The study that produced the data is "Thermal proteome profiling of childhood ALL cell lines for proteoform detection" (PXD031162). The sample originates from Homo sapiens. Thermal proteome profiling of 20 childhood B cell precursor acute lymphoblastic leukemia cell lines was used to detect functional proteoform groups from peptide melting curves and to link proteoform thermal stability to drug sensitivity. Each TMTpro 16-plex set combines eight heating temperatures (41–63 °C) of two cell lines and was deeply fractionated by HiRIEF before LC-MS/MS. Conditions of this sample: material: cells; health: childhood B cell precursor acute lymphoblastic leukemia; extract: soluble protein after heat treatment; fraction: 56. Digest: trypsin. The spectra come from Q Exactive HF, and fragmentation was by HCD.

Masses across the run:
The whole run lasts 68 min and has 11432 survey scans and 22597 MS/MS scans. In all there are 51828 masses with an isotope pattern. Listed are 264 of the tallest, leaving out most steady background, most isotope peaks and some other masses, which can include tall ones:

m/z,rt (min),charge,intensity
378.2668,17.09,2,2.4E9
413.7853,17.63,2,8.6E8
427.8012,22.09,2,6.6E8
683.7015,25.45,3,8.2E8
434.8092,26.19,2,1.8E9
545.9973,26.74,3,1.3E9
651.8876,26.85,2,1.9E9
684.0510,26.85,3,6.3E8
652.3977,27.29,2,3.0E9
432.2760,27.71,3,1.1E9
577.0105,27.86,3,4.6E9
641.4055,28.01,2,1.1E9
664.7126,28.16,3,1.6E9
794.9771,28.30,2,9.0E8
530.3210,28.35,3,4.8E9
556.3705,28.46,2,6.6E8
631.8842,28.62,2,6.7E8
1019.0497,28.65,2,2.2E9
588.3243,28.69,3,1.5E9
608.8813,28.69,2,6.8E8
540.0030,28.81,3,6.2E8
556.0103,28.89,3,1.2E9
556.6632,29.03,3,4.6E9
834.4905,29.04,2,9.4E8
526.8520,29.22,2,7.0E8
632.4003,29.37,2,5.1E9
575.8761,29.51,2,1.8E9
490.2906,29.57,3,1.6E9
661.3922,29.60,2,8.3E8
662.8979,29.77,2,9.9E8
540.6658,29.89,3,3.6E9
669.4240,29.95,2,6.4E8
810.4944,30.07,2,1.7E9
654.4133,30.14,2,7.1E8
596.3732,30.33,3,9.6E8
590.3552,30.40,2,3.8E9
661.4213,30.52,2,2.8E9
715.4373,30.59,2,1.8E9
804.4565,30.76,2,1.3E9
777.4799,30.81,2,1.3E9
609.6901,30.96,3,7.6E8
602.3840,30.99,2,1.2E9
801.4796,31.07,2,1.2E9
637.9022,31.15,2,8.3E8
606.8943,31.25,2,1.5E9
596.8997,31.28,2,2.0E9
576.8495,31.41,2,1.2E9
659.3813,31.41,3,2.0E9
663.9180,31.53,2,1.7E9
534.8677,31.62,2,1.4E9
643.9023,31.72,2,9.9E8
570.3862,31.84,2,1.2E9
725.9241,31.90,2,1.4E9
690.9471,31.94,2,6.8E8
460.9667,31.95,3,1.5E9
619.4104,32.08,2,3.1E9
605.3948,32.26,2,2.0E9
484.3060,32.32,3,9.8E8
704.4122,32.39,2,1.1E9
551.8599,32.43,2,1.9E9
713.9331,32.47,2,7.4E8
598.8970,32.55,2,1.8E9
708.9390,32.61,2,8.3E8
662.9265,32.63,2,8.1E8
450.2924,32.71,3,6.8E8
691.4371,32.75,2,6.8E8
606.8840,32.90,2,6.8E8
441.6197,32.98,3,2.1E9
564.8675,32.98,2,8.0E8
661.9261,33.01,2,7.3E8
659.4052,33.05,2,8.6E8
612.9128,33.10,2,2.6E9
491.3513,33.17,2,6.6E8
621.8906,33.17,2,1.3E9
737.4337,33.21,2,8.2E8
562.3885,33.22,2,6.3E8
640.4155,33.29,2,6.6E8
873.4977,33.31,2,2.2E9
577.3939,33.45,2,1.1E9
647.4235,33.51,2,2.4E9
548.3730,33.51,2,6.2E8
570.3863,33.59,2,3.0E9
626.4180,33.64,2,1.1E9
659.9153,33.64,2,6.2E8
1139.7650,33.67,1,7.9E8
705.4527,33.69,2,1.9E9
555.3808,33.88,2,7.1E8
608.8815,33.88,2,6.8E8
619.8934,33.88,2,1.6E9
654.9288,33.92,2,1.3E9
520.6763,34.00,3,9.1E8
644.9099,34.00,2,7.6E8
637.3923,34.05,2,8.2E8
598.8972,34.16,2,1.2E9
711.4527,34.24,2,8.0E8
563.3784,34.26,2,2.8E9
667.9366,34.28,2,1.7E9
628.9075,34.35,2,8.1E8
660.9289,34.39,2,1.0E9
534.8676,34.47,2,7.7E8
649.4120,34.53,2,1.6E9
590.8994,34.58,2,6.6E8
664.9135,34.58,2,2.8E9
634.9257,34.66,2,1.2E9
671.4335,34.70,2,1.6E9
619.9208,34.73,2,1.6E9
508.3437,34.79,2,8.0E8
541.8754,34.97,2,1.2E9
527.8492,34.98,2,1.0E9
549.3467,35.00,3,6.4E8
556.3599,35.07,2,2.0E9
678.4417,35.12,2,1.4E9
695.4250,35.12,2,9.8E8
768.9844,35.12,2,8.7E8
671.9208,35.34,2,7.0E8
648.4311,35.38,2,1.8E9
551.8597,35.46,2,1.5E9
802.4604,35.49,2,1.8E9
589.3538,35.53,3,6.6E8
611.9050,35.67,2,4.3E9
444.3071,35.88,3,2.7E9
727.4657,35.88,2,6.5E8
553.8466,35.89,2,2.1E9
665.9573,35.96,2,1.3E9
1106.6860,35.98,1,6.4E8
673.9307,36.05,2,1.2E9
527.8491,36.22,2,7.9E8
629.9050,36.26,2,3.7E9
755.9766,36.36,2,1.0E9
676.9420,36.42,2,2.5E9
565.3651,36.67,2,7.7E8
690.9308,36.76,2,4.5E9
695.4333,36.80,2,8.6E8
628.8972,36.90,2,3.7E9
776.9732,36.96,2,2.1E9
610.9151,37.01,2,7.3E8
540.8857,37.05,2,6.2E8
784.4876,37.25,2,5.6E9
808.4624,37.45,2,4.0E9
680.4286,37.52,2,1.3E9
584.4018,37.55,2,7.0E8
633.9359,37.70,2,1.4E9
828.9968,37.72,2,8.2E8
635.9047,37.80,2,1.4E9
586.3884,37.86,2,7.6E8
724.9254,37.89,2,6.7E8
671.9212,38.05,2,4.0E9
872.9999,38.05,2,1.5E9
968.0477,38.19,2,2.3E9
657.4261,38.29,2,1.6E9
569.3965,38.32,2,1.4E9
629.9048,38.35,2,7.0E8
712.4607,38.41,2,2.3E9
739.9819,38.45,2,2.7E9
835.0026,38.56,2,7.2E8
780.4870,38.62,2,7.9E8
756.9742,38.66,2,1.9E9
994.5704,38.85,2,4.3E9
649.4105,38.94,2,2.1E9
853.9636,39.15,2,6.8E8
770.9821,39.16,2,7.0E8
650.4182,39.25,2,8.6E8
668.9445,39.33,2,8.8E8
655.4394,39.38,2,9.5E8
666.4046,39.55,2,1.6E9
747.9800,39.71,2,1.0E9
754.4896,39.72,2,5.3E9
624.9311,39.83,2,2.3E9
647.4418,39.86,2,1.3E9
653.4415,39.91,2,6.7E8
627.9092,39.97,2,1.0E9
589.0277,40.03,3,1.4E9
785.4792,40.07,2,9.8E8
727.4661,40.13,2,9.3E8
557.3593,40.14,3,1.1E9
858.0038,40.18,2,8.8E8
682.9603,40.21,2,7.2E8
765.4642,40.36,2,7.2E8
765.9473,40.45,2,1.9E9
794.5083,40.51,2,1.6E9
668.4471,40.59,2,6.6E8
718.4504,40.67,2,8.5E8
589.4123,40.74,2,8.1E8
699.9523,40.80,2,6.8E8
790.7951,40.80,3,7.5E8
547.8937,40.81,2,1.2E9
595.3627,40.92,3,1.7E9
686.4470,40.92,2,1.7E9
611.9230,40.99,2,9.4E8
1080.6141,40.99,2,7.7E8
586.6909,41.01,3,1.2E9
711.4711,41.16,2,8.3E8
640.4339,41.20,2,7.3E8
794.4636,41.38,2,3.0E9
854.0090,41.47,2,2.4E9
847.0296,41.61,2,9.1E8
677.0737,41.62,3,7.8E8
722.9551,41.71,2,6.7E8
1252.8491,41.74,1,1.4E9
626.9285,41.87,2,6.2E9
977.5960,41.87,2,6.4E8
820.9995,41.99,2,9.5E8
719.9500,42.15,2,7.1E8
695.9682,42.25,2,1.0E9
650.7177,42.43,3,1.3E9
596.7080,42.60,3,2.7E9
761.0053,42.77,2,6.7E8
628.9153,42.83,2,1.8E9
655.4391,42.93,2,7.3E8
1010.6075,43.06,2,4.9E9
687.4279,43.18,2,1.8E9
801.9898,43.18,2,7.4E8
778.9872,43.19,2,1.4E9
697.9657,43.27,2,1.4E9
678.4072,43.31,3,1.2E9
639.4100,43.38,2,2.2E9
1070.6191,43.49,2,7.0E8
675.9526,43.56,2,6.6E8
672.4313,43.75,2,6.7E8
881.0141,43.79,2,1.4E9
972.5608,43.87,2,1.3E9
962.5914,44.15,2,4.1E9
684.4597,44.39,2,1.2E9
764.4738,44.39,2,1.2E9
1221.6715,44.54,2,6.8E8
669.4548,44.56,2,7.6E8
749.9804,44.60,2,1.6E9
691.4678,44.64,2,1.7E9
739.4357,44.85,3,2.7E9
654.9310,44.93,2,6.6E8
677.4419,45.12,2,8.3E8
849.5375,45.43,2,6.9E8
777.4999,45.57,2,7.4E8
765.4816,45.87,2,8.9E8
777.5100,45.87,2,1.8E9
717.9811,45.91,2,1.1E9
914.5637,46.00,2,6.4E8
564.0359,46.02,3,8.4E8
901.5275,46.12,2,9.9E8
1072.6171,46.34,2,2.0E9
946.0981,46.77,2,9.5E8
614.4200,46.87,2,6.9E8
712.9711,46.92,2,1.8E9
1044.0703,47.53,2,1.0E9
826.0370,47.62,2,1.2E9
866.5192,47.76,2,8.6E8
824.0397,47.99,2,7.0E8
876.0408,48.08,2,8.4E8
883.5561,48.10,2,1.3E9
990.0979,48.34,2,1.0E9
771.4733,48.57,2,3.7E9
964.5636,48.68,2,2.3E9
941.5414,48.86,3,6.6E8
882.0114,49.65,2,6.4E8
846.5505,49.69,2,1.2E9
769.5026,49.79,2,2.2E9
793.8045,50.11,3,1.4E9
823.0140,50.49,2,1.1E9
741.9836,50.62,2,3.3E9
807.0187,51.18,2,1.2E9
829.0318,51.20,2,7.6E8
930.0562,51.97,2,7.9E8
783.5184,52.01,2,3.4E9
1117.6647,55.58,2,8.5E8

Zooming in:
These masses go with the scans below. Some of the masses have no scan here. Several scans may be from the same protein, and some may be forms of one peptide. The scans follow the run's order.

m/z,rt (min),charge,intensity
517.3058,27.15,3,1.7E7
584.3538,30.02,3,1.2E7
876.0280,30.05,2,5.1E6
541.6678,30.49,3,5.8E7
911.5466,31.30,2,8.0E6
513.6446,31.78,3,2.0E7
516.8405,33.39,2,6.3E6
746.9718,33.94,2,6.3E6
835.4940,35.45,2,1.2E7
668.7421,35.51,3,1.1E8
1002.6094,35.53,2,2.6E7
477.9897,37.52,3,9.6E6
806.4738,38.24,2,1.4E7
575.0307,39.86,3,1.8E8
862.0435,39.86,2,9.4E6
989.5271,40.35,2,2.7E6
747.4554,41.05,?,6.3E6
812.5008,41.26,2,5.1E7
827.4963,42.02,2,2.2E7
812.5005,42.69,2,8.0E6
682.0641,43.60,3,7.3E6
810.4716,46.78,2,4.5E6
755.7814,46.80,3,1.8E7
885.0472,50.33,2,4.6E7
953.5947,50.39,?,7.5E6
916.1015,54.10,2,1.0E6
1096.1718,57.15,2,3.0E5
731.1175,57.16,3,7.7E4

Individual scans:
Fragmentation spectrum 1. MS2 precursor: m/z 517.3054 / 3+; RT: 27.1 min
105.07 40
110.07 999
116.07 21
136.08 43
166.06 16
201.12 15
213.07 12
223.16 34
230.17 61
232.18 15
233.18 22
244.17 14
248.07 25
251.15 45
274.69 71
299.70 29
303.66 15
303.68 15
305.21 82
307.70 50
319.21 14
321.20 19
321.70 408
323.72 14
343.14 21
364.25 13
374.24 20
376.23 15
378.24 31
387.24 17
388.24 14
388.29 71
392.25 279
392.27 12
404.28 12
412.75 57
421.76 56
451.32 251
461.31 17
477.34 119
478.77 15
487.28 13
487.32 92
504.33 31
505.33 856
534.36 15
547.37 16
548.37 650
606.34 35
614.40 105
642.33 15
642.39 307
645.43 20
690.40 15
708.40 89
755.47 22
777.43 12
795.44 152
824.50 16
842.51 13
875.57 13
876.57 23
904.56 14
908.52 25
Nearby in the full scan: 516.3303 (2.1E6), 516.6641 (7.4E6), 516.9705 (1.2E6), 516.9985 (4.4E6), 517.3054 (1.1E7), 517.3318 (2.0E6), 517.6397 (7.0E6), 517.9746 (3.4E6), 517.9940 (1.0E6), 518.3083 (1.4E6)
First choice: (tmtpro)-SIHISC(cam)PK(tmtpro) (prob. 0.99)
From: Proteasomal ATPase-associated factor 1 (PAAF1, Q9BRP4)
Annotated peaks: 451.32 -> y1+, 548.37 -> y2+, 274.69 -> y2++, 708.40 -> y3+, 795.44 -> y4+, 908.52 -> y5+, 392.25 -> b1+, 505.33 -> b2+, 642.39 -> b3+, 321.70 -> b3++, 755.47 -> b4+, 378.24 -> b4++, 842.51 -> b5+, 421.76 -> b5++, 777.43 -> y4-H2O+, 487.32 -> b2-H2O+, 824.50 -> b5-H2O+, 412.75 -> b5-H2O++, 364.25 -> a1+, 477.34 -> a2+, 614.40 -> a3+, 201.12 -> IS internal, 223.16 -> IH-CO internal, 248.07 -> SC(cam) internal, 251.15 -> IH internal, 110.07 -> imm(H), 305.21 -> cleaved tag

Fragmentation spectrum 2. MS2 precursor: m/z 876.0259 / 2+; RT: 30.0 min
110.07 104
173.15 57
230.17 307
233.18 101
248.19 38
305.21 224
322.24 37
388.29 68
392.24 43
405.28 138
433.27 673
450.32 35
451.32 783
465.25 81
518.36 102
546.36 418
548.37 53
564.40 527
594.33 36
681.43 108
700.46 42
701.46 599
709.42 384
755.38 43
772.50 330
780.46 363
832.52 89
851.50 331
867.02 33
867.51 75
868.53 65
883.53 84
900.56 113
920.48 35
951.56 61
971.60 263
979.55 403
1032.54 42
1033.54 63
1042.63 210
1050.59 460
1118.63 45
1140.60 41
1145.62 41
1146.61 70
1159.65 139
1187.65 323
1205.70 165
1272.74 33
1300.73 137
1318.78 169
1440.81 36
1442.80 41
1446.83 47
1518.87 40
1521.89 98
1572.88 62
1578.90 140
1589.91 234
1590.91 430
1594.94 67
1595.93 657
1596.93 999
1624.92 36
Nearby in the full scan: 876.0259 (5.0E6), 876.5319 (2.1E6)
First choice: (tmtpro)-QLYAAQAHLK(tmtpro) (prob. 0.99)
From: Nuclear autoantigenic sperm protein (NASP, P49321)
Annotated peaks: 451.32 -> y1+, 564.40 -> y2+, 701.46 -> y3+, 772.50 -> y4+, 900.56 -> y5+, 971.60 -> y6+, 1042.63 -> y7+, 1205.70 -> y8+, 1318.78 -> y9+, 433.27 -> b1+, 546.36 -> b2+, 709.42 -> b3+, 780.46 -> b4+, 851.50 -> b5+, 979.55 -> b6+, 1050.59 -> b7+, 1187.65 -> b8+, 594.33 -> b8++, 1300.73 -> b9+, 883.53 -> y5-NH3+, 405.28 -> a1+, 518.36 -> a2+, 681.43 -> a3+, 951.56 -> a6+, 1159.65 -> a8+, 1272.74 -> a9+, 867.02 -> precursor-H2O++, 867.51 -> precursor-NH3++, 110.07 -> imm(H), 305.21 -> cleaved tag

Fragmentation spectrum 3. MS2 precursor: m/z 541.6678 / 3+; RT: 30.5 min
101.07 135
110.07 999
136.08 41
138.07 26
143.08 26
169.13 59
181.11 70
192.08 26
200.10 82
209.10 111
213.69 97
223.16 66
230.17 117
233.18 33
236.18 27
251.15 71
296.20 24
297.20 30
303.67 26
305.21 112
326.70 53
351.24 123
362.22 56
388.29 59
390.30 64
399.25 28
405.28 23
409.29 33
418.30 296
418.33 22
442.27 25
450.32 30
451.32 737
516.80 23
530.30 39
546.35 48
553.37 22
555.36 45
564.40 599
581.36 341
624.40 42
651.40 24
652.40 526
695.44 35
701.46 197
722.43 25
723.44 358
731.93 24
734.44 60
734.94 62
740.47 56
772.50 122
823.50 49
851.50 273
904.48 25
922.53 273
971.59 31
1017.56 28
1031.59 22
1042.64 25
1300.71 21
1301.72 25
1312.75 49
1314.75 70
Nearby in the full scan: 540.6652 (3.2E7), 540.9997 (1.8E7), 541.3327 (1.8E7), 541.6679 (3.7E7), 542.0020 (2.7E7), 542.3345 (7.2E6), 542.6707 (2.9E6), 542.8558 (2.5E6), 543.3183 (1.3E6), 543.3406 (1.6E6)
Compared with scan 2, this peptide measures about 128.06 Da lighter. Shared peaks include that scan's y1+, y2+, y3+, y4+, y6+ and y7+. Moved by the same mass: scan 2's b2+ to 418.30 (b1+ here), b3+ to 581.36 (b2+ here), b4+ to 652.40 (b3+ here), b5+ to 723.44 (b4+ here), b6+ to 851.50 (b5+ here).
First choice: (tmtpro)-LYAAQAHLK(tmtpro) (prob. 0.99)
From: Nuclear autoantigenic sperm protein (NASP, P49321)
Annotated peaks: 451.32 -> y1+, 564.40 -> y2+, 701.46 -> y3+, 351.24 -> y3++, 772.50 -> y4+, 971.59 -> y6+, 1042.64 -> y7+, 418.30 -> b1+, 581.36 -> b2+, 652.40 -> b3+, 723.44 -> b4+, 851.50 -> b5+, 922.53 -> b6+, 530.30 -> b7++, 442.27 -> y5-NH3++, 390.30 -> a1+, 553.37 -> a2+, 624.40 -> a3+, 695.44 -> a4+, 823.50 -> a5+, 143.08 -> AA internal, 181.11 -> AH-CO internal, 200.10 -> AQ internal, 209.10 -> AH internal, 223.16 -> HL-CO internal, 251.15 -> HL internal, 101.07 -> imm(Q), 110.07 -> imm(H), 136.08 -> imm(Y), 305.21 -> cleaved tag

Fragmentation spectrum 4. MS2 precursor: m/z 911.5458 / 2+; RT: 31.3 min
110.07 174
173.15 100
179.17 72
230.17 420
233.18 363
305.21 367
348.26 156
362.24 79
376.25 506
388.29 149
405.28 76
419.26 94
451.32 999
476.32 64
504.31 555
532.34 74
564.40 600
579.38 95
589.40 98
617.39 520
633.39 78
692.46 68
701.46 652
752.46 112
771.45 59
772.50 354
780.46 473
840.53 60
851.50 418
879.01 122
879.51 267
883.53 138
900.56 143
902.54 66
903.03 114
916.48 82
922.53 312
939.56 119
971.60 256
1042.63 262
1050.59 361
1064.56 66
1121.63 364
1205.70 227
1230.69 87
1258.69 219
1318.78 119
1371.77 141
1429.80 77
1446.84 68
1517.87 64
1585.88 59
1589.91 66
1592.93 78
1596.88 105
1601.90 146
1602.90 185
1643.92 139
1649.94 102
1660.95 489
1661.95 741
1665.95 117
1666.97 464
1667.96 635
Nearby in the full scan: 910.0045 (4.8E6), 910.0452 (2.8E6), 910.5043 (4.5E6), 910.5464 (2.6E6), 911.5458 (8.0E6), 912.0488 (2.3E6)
Compared with scan 2, this peptide measures about 71.04 Da heavier. The peaks in common include scan 2's y2+, y3+, y4+, y5+, y6+, y7+, y8+ and y9+. Moved by the same mass: scan 2's b1+ to 504.31 (b2+ here), b2+ to 617.39 (b3+ here), b3+ to 780.46 (b4+ here), b4+ to 851.50 (b5+ here), b5+ to 922.53 (b6+ here).
First choice: (tmtpro)-AQLYAAQAHLK(tmtpro) (prob. 0.99)
From: Nuclear autoantigenic sperm protein (NASP, P49321)
Annotated peaks: 451.32 -> y1+, 564.40 -> y2+, 701.46 -> y3+, 772.50 -> y4+, 900.56 -> y5+, 971.60 -> y6+, 1042.63 -> y7+, 1205.70 -> y8+, 1318.78 -> y9+, 1446.84 -> y10+, 376.25 -> b1+, 504.31 -> b2+, 617.39 -> b3+, 780.46 -> b4+, 851.50 -> b5+, 922.53 -> b6+, 1050.59 -> b7+, 1121.63 -> b8+, 1258.69 -> b9+, 1371.77 -> b10+, 883.53 -> y5-NH3+, 1429.80 -> y10-NH3+, 348.26 -> a1+, 476.32 -> a2+, 589.40 -> a3+, 752.46 -> a4+, 1230.69 -> a9+, 902.54 -> precursor-H2O++, 903.03 -> precursor-NH3++, 110.07 -> imm(H), 305.21 -> cleaved tag

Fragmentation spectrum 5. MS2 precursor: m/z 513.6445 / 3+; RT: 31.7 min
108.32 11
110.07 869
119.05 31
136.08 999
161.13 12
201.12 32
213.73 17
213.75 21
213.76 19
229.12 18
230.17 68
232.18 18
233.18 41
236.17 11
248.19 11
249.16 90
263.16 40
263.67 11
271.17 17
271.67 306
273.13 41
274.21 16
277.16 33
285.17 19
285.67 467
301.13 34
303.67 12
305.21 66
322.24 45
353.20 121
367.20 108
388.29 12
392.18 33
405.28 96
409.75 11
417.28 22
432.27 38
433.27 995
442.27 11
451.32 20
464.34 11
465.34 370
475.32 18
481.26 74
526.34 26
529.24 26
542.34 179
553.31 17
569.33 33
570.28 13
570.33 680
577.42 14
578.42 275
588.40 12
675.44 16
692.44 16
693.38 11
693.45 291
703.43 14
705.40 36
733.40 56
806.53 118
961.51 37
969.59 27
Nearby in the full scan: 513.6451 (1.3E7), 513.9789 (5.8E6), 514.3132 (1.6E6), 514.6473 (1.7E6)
First choice: none found

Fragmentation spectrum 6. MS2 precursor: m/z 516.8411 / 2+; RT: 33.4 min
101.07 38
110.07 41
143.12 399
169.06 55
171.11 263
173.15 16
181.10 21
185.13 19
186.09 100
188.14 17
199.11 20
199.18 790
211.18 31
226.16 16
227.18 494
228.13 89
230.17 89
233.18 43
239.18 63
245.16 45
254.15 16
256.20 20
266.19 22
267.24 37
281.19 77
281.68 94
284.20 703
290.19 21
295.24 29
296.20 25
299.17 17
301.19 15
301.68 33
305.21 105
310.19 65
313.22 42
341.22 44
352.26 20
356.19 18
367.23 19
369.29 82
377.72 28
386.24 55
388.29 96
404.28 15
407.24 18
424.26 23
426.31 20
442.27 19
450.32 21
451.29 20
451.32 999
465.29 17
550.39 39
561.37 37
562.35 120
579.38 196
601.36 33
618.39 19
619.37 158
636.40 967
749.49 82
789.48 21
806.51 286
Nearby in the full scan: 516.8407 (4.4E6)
First choice: LLGLGQK(tmtpro) (prob. 0.98)
From: Nuclear autoantigenic sperm protein (NASP, P49321)
Annotated peaks: 451.32 -> y1+, 579.38 -> y2+, 636.40 -> y3+, 749.49 -> y4+, 806.51 -> y5+, 227.18 -> b2+, 284.20 -> b3+, 561.37 -> y2-H2O+, 562.35 -> y2-NH3+, 618.39 -> y3-H2O+, 619.37 -> y3-NH3+, 789.48 -> y5-NH3+, 266.19 -> b3-H2O+, 199.18 -> a2+, 256.20 -> a3+, 143.12 -> LG-CO internal, 171.11 -> LG internal, 186.09 -> GQ internal, 228.13 -> GLG internal, 299.17 -> LGQ internal, 341.22 -> LGLG internal, 356.19 -> GLGQ internal, 101.07 -> imm(Q), 305.21 -> cleaved tag

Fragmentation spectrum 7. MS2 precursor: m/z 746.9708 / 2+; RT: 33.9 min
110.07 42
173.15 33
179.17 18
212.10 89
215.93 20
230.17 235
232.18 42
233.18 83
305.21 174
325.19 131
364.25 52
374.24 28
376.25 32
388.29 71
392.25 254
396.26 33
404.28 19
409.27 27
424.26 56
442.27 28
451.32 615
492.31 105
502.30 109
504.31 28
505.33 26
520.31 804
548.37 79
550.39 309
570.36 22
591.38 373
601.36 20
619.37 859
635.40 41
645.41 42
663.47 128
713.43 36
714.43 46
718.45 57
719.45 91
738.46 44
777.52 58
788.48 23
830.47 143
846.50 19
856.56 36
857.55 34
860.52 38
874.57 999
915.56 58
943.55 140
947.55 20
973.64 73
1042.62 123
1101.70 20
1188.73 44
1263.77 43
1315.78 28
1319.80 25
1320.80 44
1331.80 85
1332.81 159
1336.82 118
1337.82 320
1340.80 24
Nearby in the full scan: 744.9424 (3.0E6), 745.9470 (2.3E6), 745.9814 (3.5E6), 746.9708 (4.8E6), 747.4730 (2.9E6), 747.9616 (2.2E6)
First choice: (tmtpro)-SQVPNIVK(tmtpro) (prob. 0.99)
From: Cullin-associated NEDD8-dissociated protein 1 (CAND1, Q86VP6)
Annotated peaks: 451.32 -> y1+, 550.39 -> y2+, 663.47 -> y3+, 777.52 -> y4+, 874.57 -> y5+, 973.64 -> y6+, 1101.70 -> y7+, 392.25 -> b1+, 520.31 -> b2+, 619.37 -> b3+, 830.47 -> b5+, 943.55 -> b6+, 1042.62 -> b7+, 857.55 -> y5-NH3+, 502.30 -> b2-H2O+, 601.36 -> b3-H2O+, 364.25 -> a1+, 492.31 -> a2+, 591.38 -> a3+, 915.56 -> a6+, 738.46 -> precursor-NH3++, 212.10 -> PN internal, 325.19 -> QVP internal, 424.26 -> VPNI internal, 305.21 -> cleaved tag

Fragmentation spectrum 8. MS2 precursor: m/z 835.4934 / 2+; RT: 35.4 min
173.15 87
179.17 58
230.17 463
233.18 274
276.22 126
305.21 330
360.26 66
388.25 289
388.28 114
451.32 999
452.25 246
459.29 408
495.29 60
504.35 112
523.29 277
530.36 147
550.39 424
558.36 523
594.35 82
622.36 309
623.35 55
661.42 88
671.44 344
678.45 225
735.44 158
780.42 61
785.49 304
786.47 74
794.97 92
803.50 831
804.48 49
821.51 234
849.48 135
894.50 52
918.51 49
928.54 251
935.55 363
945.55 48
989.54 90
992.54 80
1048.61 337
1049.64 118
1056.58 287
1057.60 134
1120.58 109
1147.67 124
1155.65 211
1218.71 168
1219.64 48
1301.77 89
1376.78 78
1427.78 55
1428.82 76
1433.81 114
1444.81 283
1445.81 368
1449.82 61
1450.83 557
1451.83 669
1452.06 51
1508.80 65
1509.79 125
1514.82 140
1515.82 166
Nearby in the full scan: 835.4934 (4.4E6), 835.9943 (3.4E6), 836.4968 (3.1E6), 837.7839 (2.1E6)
First choice: (tmtpro)-M(ox)AVLNE(me)QVK(tmtpro) (prob. 0.90)
From: Nuclear autoantigenic sperm protein (NASP, P49321)
Annotated peaks: 451.32 -> y1+, 550.39 -> y2+, 678.45 -> y3+, 821.51 -> y4+, 935.55 -> y5+, 452.25 -> b1+, 523.29 -> b2+, 622.36 -> b3+, 735.44 -> b4+, 849.48 -> b5+, 992.54 -> b6+, 661.42 -> y3-NH3+, 803.50 -> y4-H2O+, 804.48 -> y4-NH3+, 459.29 -> b2-CH4SO+, 558.36 -> b3-CH4SO+, 671.44 -> b4-CH4SO+, 785.49 -> b5-CH4SO+, 928.54 -> b6-CH4SO+, 495.29 -> a2+, 594.35 -> a3+, 305.21 -> cleaved tag

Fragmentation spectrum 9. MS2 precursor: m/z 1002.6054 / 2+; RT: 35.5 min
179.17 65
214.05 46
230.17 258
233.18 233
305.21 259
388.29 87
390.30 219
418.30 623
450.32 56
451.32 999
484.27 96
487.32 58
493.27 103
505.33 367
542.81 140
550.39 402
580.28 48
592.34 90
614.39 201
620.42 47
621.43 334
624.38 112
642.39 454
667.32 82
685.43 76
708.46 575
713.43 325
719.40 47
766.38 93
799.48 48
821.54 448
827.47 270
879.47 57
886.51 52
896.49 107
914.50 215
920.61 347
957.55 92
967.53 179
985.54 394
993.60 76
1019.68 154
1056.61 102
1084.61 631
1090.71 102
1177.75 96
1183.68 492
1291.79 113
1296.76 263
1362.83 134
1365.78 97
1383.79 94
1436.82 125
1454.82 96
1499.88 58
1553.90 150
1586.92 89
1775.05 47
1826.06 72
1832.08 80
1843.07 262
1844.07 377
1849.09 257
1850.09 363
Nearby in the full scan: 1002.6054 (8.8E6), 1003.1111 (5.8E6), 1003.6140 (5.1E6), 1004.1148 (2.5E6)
First choice: (tmtpro)-LSHANSAVVLSAVK(tmtpro) (prob. 0.99)
From: AP-2 complex subunit beta (AP2B1, P63010) (or a close relative)
Annotated peaks: 451.32 -> y1+, 550.39 -> y2+, 621.43 -> y3+, 708.46 -> y4+, 821.54 -> y5+, 920.61 -> y6+, 1019.68 -> y7+, 1090.71 -> y8+, 1177.75 -> y9+, 1291.79 -> y10+, 1362.83 -> y11+, 1499.88 -> y12+, 1586.92 -> y13+, 418.30 -> b1+, 505.33 -> b2+, 642.39 -> b3+, 713.43 -> b4+, 827.47 -> b5+, 914.50 -> b6+, 985.54 -> b7+, 493.27 -> b7++, 1084.61 -> b8+, 542.81 -> b8++, 1183.68 -> b9+, 592.34 -> b9++, 1296.76 -> b10+, 1383.79 -> b11+, 1454.82 -> b12+, 1553.90 -> b13+, 487.32 -> b2-H2O+, 624.38 -> b3-H2O+, 896.49 -> b6-H2O+, 967.53 -> b7-H2O+, 484.27 -> b7-H2O++, 1365.78 -> b11-H2O+, 1436.82 -> b12-H2O+, 719.40 -> b12-NH3++, 390.30 -> a1+, 614.39 -> a3+, 685.43 -> a4+, 886.51 -> a6+, 957.55 -> a7+, 1056.61 -> a8+, 993.60 -> precursor-H2O++, 305.21 -> cleaved tag

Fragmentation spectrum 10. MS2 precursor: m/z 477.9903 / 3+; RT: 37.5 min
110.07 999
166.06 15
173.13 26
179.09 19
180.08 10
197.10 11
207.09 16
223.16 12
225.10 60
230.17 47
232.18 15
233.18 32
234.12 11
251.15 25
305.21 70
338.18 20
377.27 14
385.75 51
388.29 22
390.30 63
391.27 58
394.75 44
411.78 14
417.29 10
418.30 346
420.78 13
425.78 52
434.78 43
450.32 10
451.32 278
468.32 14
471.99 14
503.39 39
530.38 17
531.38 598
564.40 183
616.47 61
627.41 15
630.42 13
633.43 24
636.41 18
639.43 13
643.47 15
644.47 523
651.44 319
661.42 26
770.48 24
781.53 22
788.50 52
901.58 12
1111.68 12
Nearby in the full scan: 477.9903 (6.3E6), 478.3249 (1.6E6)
First choice: (tmtpro)-LLLHSLK(tmtpro) (prob. 0.50) or (tmtpro)-IIIHSLK(tmtpro) (prob. 0.50)
These differ only by I and L, which have the same mass.
From: Cullin-associated NEDD8-dissociated protein 1 (CAND1, Q86VP6) (or a close relative)
Annotated peaks for the leading candidate: 451.32 -> y1+, 564.40 -> y2+, 651.44 -> y3+, 788.50 -> y4+, 394.75 -> y4++, 901.58 -> y5+, 418.30 -> b1+, 531.38 -> b2+, 644.47 -> b3+, 781.53 -> b4+, 391.27 -> b4++, 434.78 -> b5++, 633.43 -> y3-H2O+, 770.48 -> y4-H2O+, 385.75 -> y4-H2O++, 425.78 -> b5-H2O++, 390.30 -> a1+, 503.39 -> a2+, 616.47 -> a3+, 471.99 -> precursor-H2O+++, 197.10 -> HS-CO internal, 207.09 -> HS-H2O internal, 223.16 -> LH-CO internal, 225.10 -> HS internal, 251.15 -> LH internal, 338.18 -> LHS internal, 110.07 -> imm(H), 305.21 -> cleaved tag

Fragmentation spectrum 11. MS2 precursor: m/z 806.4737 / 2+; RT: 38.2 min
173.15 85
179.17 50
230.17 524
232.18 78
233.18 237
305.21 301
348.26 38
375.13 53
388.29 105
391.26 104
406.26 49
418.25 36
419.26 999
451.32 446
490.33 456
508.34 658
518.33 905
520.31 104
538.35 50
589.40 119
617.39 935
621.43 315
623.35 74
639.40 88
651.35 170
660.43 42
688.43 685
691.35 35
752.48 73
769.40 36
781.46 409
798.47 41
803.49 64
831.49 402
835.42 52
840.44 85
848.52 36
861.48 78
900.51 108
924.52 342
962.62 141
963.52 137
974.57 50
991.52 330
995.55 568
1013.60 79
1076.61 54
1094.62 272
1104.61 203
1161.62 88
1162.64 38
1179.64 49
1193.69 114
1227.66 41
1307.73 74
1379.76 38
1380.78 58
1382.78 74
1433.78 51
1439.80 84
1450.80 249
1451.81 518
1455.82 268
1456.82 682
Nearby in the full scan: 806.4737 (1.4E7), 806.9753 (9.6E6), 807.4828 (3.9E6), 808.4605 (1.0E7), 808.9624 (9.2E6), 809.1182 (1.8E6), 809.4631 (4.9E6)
First choice: (tmtpro)-NVVAE(me)C(cam)LGK(tmtpro) (prob. 0.90)
From: Cullin-associated NEDD8-dissociated protein 1 (CAND1, Q86VP6)
Annotated peaks: 451.32 -> y1+, 508.34 -> y2+, 621.43 -> y3+, 781.46 -> y4+, 924.52 -> y5+, 995.55 -> y6+, 1094.62 -> y7+, 1193.69 -> y8+, 419.26 -> b1+, 518.33 -> b2+, 617.39 -> b3+, 688.43 -> b4+, 831.49 -> b5+, 991.52 -> b6+, 1104.61 -> b7+, 1161.62 -> b8+, 1076.61 -> y7-H2O+, 391.26 -> a1+, 490.33 -> a2+, 589.40 -> a3+, 660.43 -> a4+, 803.49 -> a5+, 963.52 -> a6+, 375.13 -> AE(me)C(cam) internal, 305.21 -> cleaved tag

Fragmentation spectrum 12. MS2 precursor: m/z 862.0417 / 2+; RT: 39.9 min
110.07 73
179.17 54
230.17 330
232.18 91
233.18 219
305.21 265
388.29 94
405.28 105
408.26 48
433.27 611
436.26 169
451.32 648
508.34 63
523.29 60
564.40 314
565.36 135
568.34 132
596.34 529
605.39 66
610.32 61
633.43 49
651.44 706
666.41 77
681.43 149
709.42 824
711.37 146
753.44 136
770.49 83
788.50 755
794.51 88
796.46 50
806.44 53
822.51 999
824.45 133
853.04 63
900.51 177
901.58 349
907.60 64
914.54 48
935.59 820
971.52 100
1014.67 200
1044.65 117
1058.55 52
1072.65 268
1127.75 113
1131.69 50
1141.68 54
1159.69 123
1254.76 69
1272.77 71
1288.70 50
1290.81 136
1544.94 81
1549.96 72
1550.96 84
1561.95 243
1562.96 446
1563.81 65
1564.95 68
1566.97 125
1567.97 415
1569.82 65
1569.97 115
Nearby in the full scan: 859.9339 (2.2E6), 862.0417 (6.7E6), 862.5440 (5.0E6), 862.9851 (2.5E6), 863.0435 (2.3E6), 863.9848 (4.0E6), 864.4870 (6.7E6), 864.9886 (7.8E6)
First choice: (tmtpro)-QYLLLHSLK(tmtpro) (prob. 0.99)
From: Cullin-associated NEDD8-dissociated protein 1 (CAND1, Q86VP6)
Annotated peaks: 451.32 -> y1+, 564.40 -> y2+, 651.44 -> y3+, 788.50 -> y4+, 901.58 -> y5+, 1014.67 -> y6+, 1127.75 -> y7+, 1290.81 -> y8+, 433.27 -> b1+, 596.34 -> b2+, 709.42 -> b3+, 822.51 -> b4+, 935.59 -> b5+, 1072.65 -> b6+, 1159.69 -> b7+, 1272.77 -> b8+, 633.43 -> y3-H2O+, 770.49 -> y4-H2O+, 1254.76 -> b8-H2O+, 405.28 -> a1+, 568.34 -> a2+, 681.43 -> a3+, 794.51 -> a4+, 907.60 -> a5+, 1044.65 -> a6+, 1131.69 -> a7+, 853.04 -> precursor-H2O++, 110.07 -> imm(H), 305.21 -> cleaved tag
Probably co-isolated: (tmtpro)-MSSTIFSTGGK(tmtpro)/2 at m/z 862.48, with 508.34 -> y2+, 523.29 -> b2+, 565.36 -> y3+, 610.32 -> b3+, 666.41 -> y4+, 711.37 -> b4+, 753.44 -> y5+, 824.45 -> b5+, 900.51 -> y6+, 971.52 -> b6+, 1058.55 -> b7+, 1288.70 -> y10+

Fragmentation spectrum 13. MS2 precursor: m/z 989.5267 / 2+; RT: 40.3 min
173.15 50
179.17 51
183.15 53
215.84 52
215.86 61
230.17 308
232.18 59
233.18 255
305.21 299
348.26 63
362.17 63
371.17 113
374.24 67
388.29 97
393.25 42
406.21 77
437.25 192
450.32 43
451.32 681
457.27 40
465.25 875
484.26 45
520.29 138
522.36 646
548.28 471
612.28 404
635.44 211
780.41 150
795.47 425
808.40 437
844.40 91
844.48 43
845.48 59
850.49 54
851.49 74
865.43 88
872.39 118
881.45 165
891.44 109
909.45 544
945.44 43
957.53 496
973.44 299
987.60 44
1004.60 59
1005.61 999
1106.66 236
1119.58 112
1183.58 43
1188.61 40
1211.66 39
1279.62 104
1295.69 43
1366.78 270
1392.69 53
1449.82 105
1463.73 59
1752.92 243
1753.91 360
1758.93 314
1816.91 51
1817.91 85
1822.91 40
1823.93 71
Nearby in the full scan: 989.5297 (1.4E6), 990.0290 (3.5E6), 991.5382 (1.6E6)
First choice: (tmtpro)-C(cam)M(ox)PYTPIC(cam)IAK(tmtpro) (prob. 0.99)
From: Xaa-Pro aminopeptidase 1 (XPNPEP1, Q9NQW7)
Annotated peaks: 451.32 -> y1+, 522.36 -> y2+, 635.44 -> y3+, 795.47 -> y4+, 1005.61 -> y6+, 1106.66 -> y7+, 1366.78 -> y9+, 465.25 -> b1+, 612.28 -> b2+, 872.39 -> b4+, 973.44 -> b5+, 1183.58 -> b7+, 1449.82 -> y10-CH4SO+, 548.28 -> b2-CH4SO+, 808.40 -> b4-CH4SO+, 909.45 -> b5-CH4SO+, 1119.58 -> b7-CH4SO+, 1279.62 -> b8-CH4SO+, 1392.69 -> b9-CH4SO+, 1463.73 -> b10-CH4SO+, 437.25 -> a1+, 844.40 -> a4+, 957.53 -> precursor-CH4SO++, 362.17 -> PYT internal, 371.17 -> PIC(cam) internal, 484.26 -> PIC(cam)I internal, 305.21 -> cleaved tag

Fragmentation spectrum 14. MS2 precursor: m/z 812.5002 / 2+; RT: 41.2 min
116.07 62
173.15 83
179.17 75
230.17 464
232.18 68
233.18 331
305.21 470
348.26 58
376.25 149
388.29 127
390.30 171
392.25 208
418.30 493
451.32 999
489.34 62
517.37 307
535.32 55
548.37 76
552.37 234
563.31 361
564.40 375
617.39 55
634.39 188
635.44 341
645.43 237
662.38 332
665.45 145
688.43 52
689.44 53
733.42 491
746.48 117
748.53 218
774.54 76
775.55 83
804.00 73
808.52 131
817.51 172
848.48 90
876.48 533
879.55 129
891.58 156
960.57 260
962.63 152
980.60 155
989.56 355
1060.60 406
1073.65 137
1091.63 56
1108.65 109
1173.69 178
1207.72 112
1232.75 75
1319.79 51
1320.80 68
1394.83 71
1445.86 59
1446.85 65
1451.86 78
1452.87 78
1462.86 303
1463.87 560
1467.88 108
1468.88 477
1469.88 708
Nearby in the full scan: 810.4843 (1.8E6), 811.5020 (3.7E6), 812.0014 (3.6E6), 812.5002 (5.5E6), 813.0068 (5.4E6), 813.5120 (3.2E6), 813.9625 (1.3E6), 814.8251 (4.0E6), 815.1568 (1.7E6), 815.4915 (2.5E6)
First choice: (tmtpro)-SGNVAE(me)LALK(tmtpro) (prob. 0.90)
From: Nuclear autoantigenic sperm protein (NASP, P49321)
Annotated peaks: 451.32 -> y1+, 564.40 -> y2+, 635.44 -> y3+, 748.53 -> y4+, 891.58 -> y5+, 962.63 -> y6+, 1232.75 -> y9+, 392.25 -> b1+, 563.31 -> b3+, 662.38 -> b4+, 733.42 -> b5+, 876.48 -> b6+, 989.56 -> b7+, 1060.60 -> b8+, 1173.69 -> b9+, 535.32 -> a3+, 634.39 -> a4+, 848.48 -> a6+, 305.21 -> cleaved tag

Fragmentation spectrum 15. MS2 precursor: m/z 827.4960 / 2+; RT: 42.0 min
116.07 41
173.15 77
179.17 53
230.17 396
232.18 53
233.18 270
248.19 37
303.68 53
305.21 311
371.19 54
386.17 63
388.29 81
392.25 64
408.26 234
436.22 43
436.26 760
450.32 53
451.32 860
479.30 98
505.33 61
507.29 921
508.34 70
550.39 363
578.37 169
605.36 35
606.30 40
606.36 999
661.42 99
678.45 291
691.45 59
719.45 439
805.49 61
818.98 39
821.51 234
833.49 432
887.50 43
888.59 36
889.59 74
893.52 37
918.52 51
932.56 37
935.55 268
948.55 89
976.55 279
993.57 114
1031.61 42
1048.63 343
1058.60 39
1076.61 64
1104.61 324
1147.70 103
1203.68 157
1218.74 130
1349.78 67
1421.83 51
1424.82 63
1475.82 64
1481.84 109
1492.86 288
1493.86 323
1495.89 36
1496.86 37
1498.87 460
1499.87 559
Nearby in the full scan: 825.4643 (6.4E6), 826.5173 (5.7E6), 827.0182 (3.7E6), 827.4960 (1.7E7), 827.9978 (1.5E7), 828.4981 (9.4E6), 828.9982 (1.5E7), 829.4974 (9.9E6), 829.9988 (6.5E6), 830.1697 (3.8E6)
Relative to scan 8, the neutral mass is about 15.99 Da lighter. The peaks in common include that scan's y1+, y2+, y3+, y4+ and y5+. Moved by the same mass: scan 8's b1+ to 436.26, b2+ to 507.29, b3+ to 606.36, b4+ to 719.45, b5+ to 833.49.
First choice: (tmtpro)-MAVLNE(me)QVK(tmtpro) (prob. 0.90)
From: Nuclear autoantigenic sperm protein (NASP, P49321)
Annotated peaks: 451.32 -> y1+, 550.39 -> y2+, 678.45 -> y3+, 821.51 -> y4+, 935.55 -> y5+, 1048.63 -> y6+, 1147.70 -> y7+, 1218.74 -> y8+, 436.26 -> b1+, 507.29 -> b2+, 606.36 -> b3+, 719.45 -> b4+, 833.49 -> b5+, 976.55 -> b6+, 1104.61 -> b7+, 1203.68 -> b8+, 661.42 -> y3-NH3+, 918.52 -> y5-NH3+, 1031.61 -> y6-NH3+, 408.26 -> a1+, 479.30 -> a2+, 578.37 -> a3+, 691.45 -> a4+, 805.49 -> a5+, 948.55 -> a6+, 1076.61 -> a7+, 818.98 -> precursor-NH3++, 371.19 -> LNE(me) internal, 386.17 -> NE(me)Q internal, 305.21 -> cleaved tag

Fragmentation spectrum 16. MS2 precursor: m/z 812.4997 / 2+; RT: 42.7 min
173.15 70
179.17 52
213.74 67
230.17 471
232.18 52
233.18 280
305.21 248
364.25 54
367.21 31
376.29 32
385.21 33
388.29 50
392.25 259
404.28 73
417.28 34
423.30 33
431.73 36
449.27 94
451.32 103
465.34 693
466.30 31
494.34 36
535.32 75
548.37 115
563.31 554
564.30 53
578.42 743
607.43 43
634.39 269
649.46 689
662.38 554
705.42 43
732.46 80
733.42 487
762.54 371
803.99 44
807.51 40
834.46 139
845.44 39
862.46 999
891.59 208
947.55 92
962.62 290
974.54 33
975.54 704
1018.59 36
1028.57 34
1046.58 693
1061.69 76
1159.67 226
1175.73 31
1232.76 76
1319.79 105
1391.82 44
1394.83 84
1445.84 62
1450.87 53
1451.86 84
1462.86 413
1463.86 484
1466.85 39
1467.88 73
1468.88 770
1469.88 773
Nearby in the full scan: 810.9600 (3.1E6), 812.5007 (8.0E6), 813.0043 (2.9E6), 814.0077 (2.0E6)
First choice: not identified

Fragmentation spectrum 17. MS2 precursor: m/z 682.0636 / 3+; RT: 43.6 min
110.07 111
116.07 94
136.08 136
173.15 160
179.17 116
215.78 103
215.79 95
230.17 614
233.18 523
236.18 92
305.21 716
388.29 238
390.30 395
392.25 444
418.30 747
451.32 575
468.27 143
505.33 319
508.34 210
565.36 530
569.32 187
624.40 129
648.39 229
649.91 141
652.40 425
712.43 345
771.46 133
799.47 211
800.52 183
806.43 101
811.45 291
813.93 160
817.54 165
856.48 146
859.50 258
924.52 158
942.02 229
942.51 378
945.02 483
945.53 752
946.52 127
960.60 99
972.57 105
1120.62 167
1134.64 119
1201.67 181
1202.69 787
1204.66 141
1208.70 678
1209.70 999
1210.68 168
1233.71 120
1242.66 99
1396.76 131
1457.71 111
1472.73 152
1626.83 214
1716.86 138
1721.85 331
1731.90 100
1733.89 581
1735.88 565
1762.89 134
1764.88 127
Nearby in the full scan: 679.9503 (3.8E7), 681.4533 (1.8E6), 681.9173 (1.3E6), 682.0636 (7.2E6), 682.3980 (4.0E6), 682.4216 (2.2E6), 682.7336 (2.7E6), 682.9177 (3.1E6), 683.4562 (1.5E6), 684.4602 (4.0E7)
First choice: (tmtpro)-ITEYLC(cam)E(me)PLRK(tmtpro) (prob. 0.90)
From: AP-2 complex subunit beta (AP2B1, P63010) (or a close relative)
Annotated peaks: 451.32 -> y1+, 817.54 -> y4+, 960.60 -> y5+, 1120.62 -> y6+, 1233.71 -> y7+, 1396.76 -> y8+, 1626.83 -> y10+, 813.93 -> y10++, 418.30 -> b1+, 648.39 -> b3+, 811.45 -> b4+, 924.52 -> b5+, 800.52 -> y4-NH3+, 390.30 -> a1+, 136.08 -> imm(Y)

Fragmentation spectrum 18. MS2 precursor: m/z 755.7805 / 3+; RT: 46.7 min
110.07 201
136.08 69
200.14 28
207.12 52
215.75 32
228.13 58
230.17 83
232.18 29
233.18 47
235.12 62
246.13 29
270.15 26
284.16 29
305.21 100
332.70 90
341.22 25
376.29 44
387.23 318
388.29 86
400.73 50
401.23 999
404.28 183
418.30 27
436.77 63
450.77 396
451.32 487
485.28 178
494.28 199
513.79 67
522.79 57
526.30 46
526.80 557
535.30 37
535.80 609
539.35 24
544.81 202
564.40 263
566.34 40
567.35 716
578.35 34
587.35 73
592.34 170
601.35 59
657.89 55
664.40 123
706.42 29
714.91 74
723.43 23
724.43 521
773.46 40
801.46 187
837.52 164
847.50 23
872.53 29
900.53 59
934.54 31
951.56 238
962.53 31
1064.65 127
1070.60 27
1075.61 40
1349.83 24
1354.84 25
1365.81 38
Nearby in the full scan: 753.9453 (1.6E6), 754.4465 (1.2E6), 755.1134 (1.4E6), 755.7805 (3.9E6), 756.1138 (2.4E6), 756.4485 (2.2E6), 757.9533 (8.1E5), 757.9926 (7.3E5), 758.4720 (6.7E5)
First choice: (tmtpro)-VYPHVSTIINIC(cam)LK(tmtpro) (prob. 0.99)
From: Cullin-associated NEDD8-dissociated protein 1 (CAND1, Q86VP6)
Annotated peaks: 451.32 -> y1+, 564.40 -> y2+, 724.43 -> y3+, 837.52 -> y4+, 951.56 -> y5+, 1064.65 -> y6+, 1365.81 -> y9+, 404.28 -> b1+, 567.35 -> b2+, 664.40 -> b3+, 801.46 -> b4+, 401.23 -> b4++, 900.53 -> b5+, 450.77 -> b5++, 494.28 -> b6++, 544.81 -> b7++, 601.35 -> b8++, 657.89 -> b9++, 714.91 -> b10++, 706.42 -> y3-H2O+, 934.54 -> y5-NH3+, 485.28 -> b6-H2O++, 1070.60 -> b7-H2O+, 535.80 -> b7-H2O++, 592.34 -> b8-H2O++, 376.29 -> a1+, 539.35 -> a2+, 773.46 -> a4+, 872.53 -> a5+, 200.14 -> IN-CO internal, 207.12 -> PH-CO internal, 228.13 -> IN internal, 235.12 -> PH internal, 341.22 -> IIN internal, 110.07 -> imm(H), 136.08 -> imm(Y), 305.21 -> cleaved tag

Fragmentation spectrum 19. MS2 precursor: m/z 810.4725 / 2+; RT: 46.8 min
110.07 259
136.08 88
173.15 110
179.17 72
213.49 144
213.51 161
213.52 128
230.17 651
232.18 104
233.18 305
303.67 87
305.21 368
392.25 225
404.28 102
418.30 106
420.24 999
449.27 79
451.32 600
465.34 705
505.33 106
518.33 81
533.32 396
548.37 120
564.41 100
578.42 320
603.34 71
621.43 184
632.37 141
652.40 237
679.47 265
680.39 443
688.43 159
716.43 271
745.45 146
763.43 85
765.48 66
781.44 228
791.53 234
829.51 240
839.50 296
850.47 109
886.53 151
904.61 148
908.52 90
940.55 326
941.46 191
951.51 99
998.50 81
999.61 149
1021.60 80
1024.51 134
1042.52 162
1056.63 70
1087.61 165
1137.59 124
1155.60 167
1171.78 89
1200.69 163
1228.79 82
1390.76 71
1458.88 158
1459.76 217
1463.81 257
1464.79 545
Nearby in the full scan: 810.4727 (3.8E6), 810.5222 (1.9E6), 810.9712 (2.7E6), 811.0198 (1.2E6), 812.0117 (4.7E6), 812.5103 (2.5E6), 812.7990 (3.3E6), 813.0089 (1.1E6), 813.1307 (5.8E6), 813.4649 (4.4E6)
First choice: (tmtpro)-DLFTC(pam)TIK(tmtpro) (prob. 0.75)
From: Cullin-associated NEDD8-dissociated protein 1 (CAND1, Q86VP6), if the peptide is right
Annotated peaks: 451.32 -> y1+, 564.41 -> y2+, 839.50 -> y4+, 940.55 -> y5+, 1087.61 -> y6+, 1200.69 -> y7+, 420.24 -> b1+, 533.32 -> b2+, 680.39 -> b3+, 781.44 -> b4+, 763.43 -> b4-H2O+, 392.25 -> a1+, 505.33 -> a2+, 652.40 -> a3+, 305.21 -> cleaved tag

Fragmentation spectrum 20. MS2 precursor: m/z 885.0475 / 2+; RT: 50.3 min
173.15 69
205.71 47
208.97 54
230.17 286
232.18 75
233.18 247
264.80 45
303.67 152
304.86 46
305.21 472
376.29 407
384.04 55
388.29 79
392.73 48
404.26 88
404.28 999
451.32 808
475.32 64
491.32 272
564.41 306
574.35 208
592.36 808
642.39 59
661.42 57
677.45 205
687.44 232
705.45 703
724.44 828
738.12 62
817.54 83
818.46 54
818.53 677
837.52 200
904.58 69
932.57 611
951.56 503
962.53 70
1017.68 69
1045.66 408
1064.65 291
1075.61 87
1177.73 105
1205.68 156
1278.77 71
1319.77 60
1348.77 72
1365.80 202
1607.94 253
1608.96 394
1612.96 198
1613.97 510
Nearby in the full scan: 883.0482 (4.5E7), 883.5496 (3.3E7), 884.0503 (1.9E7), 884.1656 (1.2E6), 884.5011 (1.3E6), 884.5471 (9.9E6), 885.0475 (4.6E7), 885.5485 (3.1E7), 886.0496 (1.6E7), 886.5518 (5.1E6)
Relative to scan 18, this peptide measures about 496.24 Da lighter. The peaks in common include scan 18's b1+, y1+, y2+, y3+, y4+, y5+, y6+ and y9+.
First choice: (tmtpro)-VSTIINIC(cam)LK(tmtpro) (prob. 0.99)
From: Cullin-associated NEDD8-dissociated protein 1 (CAND1, Q86VP6)
Annotated peaks: 451.32 -> y1+, 564.41 -> y2+, 724.44 -> y3+, 837.52 -> y4+, 951.56 -> y5+, 1064.65 -> y6+, 1177.73 -> y7+, 1278.77 -> y8+, 1365.80 -> y9+, 404.28 -> b1+, 491.32 -> b2+, 592.36 -> b3+, 705.45 -> b4+, 818.53 -> b5+, 932.57 -> b6+, 1045.66 -> b7+, 1205.68 -> b8+, 1348.77 -> y9-NH3+, 574.35 -> b3-H2O+, 687.44 -> b4-H2O+, 376.29 -> a1+, 677.45 -> a4+, 904.58 -> a6+, 305.21 -> cleaved tag

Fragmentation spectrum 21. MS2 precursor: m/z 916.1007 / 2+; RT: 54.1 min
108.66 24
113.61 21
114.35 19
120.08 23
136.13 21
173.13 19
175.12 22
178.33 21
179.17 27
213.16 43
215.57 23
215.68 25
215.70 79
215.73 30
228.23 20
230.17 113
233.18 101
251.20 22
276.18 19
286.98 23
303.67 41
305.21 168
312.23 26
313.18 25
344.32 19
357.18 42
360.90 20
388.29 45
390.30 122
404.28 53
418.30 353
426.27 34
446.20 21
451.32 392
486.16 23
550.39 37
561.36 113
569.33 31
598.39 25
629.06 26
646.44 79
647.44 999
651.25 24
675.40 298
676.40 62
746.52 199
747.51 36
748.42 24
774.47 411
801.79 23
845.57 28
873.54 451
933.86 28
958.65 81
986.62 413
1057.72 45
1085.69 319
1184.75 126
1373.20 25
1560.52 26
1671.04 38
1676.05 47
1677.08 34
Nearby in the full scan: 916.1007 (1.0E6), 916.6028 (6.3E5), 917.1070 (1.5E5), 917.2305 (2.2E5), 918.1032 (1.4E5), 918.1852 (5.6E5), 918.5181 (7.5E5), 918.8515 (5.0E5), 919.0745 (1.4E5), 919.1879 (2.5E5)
First choice: (tmtpro)-IE(me)NVVLVVPVK(tmtpro) (prob. 0.90)
From: Xaa-Pro aminopeptidase 1 (XPNPEP1, Q9NQW7)
Annotated peaks: 451.32 -> y1+, 550.39 -> y2+, 647.44 -> y3+, 845.57 -> y5+, 418.30 -> b1+, 561.36 -> b2+, 675.40 -> b3+, 774.47 -> b4+, 873.54 -> b5+, 986.62 -> b6+, 1085.69 -> b7+, 1184.75 -> b8+, 390.30 -> a1+, 213.16 -> VL internal, 312.23 -> VVL internal, 313.18 -> NVV internal, 357.18 -> E(me)NV internal, 426.27 -> NVVL internal, 305.21 -> cleaved tag

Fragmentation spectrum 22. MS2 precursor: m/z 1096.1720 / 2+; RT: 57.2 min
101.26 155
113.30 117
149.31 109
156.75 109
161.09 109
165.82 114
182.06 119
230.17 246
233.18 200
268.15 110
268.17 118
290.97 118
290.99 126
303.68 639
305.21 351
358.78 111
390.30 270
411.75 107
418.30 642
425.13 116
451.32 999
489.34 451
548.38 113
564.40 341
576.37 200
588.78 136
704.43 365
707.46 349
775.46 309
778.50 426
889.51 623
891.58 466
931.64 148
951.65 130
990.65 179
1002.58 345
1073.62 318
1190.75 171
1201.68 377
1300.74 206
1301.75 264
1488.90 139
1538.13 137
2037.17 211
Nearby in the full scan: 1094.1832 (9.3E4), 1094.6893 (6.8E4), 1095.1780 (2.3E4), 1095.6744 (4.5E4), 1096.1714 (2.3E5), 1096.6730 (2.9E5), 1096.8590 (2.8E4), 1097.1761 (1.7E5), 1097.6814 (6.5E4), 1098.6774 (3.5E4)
First choice: (tmtpro)-LASQANIAQVLAE(me)LK(tmtpro) (prob. 0.90)
From: AP-2 complex subunit beta (AP2B1, P63010) (or a close relative)
Annotated peaks: 451.32 -> y1+, 564.40 -> y2+, 707.46 -> y3+, 778.50 -> y4+, 891.58 -> y5+, 990.65 -> y6+, 418.30 -> b1+, 489.34 -> b2+, 576.37 -> b3+, 704.43 -> b4+, 775.46 -> b5+, 889.51 -> b6+, 1002.58 -> b7+, 1073.62 -> b8+, 1201.68 -> b9+, 1300.74 -> b10+, 390.30 -> a1+, 548.38 -> a3+, 305.21 -> cleaved tag, 1301.75 -> b10+ iso1

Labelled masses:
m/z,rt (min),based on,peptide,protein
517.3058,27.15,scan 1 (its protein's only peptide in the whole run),(tmtpro)-SIHISC(cam)PK(tmtpro),PAAF1 (rests on one peptide)
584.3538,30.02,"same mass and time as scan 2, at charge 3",(tmtpro)-QLYAAQAHLK(tmtpro),NASP
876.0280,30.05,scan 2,(tmtpro)-QLYAAQAHLK(tmtpro),NASP
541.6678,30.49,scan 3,(tmtpro)-LYAAQAHLK(tmtpro),NASP
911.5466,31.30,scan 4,(tmtpro)-AQLYAAQAHLK(tmtpro),NASP
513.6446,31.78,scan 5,not assigned,-
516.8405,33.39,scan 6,LLGLGQK(tmtpro),NASP
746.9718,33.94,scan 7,(tmtpro)-SQVPNIVK(tmtpro),CAND1
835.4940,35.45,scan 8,(tmtpro)-M(ox)AVLNE(me)QVK(tmtpro),NASP
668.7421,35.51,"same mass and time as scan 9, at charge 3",(tmtpro)-LSHANSAVVLSAVK(tmtpro),AP2B1 (or a close relative)
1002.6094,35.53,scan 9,(tmtpro)-LSHANSAVVLSAVK(tmtpro),AP2B1 (or a close relative)
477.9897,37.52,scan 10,(tmtpro)-LLLHSLK(tmtpro) (I or L uncertain),CAND1 (or a close relative)
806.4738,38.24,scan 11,(tmtpro)-NVVAE(me)C(cam)LGK(tmtpro),CAND1
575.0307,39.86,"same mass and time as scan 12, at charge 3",(tmtpro)-QYLLLHSLK(tmtpro),CAND1
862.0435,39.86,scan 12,(tmtpro)-QYLLLHSLK(tmtpro),CAND1
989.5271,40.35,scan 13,(tmtpro)-C(cam)M(ox)PYTPIC(cam)IAK(tmtpro),XPNPEP1
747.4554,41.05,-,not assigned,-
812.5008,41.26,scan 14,(tmtpro)-SGNVAE(me)LALK(tmtpro),NASP
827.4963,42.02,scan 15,(tmtpro)-MAVLNE(me)QVK(tmtpro),NASP
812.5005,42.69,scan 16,not assigned,-
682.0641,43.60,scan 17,(tmtpro)-ITEYLC(cam)E(me)PLRK(tmtpro),AP2B1 (or a close relative)
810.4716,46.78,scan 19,(tmtpro)-DLFTC(pam)TIK(tmtpro) (uncertain),"CAND1, if the peptide is right"
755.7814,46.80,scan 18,(tmtpro)-VYPHVSTIINIC(cam)LK(tmtpro),CAND1
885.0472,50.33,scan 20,(tmtpro)-VSTIINIC(cam)LK(tmtpro),CAND1
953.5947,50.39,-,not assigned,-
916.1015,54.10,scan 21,(tmtpro)-IE(me)NVVLVVPVK(tmtpro),XPNPEP1
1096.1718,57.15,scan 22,(tmtpro)-LASQANIAQVLAE(me)LK(tmtpro),AP2B1 (or a close relative)
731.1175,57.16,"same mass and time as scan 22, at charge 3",(tmtpro)-LASQANIAQVLAE(me)LK(tmtpro),AP2B1 (or a close relative)

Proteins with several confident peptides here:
- Scans 2, 3, 4, 6, 8, 14 and 15: 6 peptides of Nuclear autoantigenic sperm protein (NASP, P49321). These scans cover residues 46-52, 537-547, 618-626 and 662-671 of its 788 residues.
- Scans 7, 10, 11, 12, 18 and 20: 6 peptides of Cullin-associated NEDD8-dissociated protein 1 (CAND1, Q86VP6). These scans cover residues 290-303, 430-437, 906-914 and 949-957 of its 1230 residues. 1 of the peptides could also come from a close relative. Scan 19 may belong here too.
- Scans 9, 17 and 22: 3 peptides of AP-2 complex subunit beta (AP2B1, P63010). These scans cover residues 118-128, 248-261 and 345-359 of its 937 residues. Each could also come from a close relative.
- Scans 13 and 21: 2 peptides of Xaa-Pro aminopeptidase 1 (XPNPEP1, Q9NQW7). These scans cover residues 309-319 and 536-546 of its 623 residues.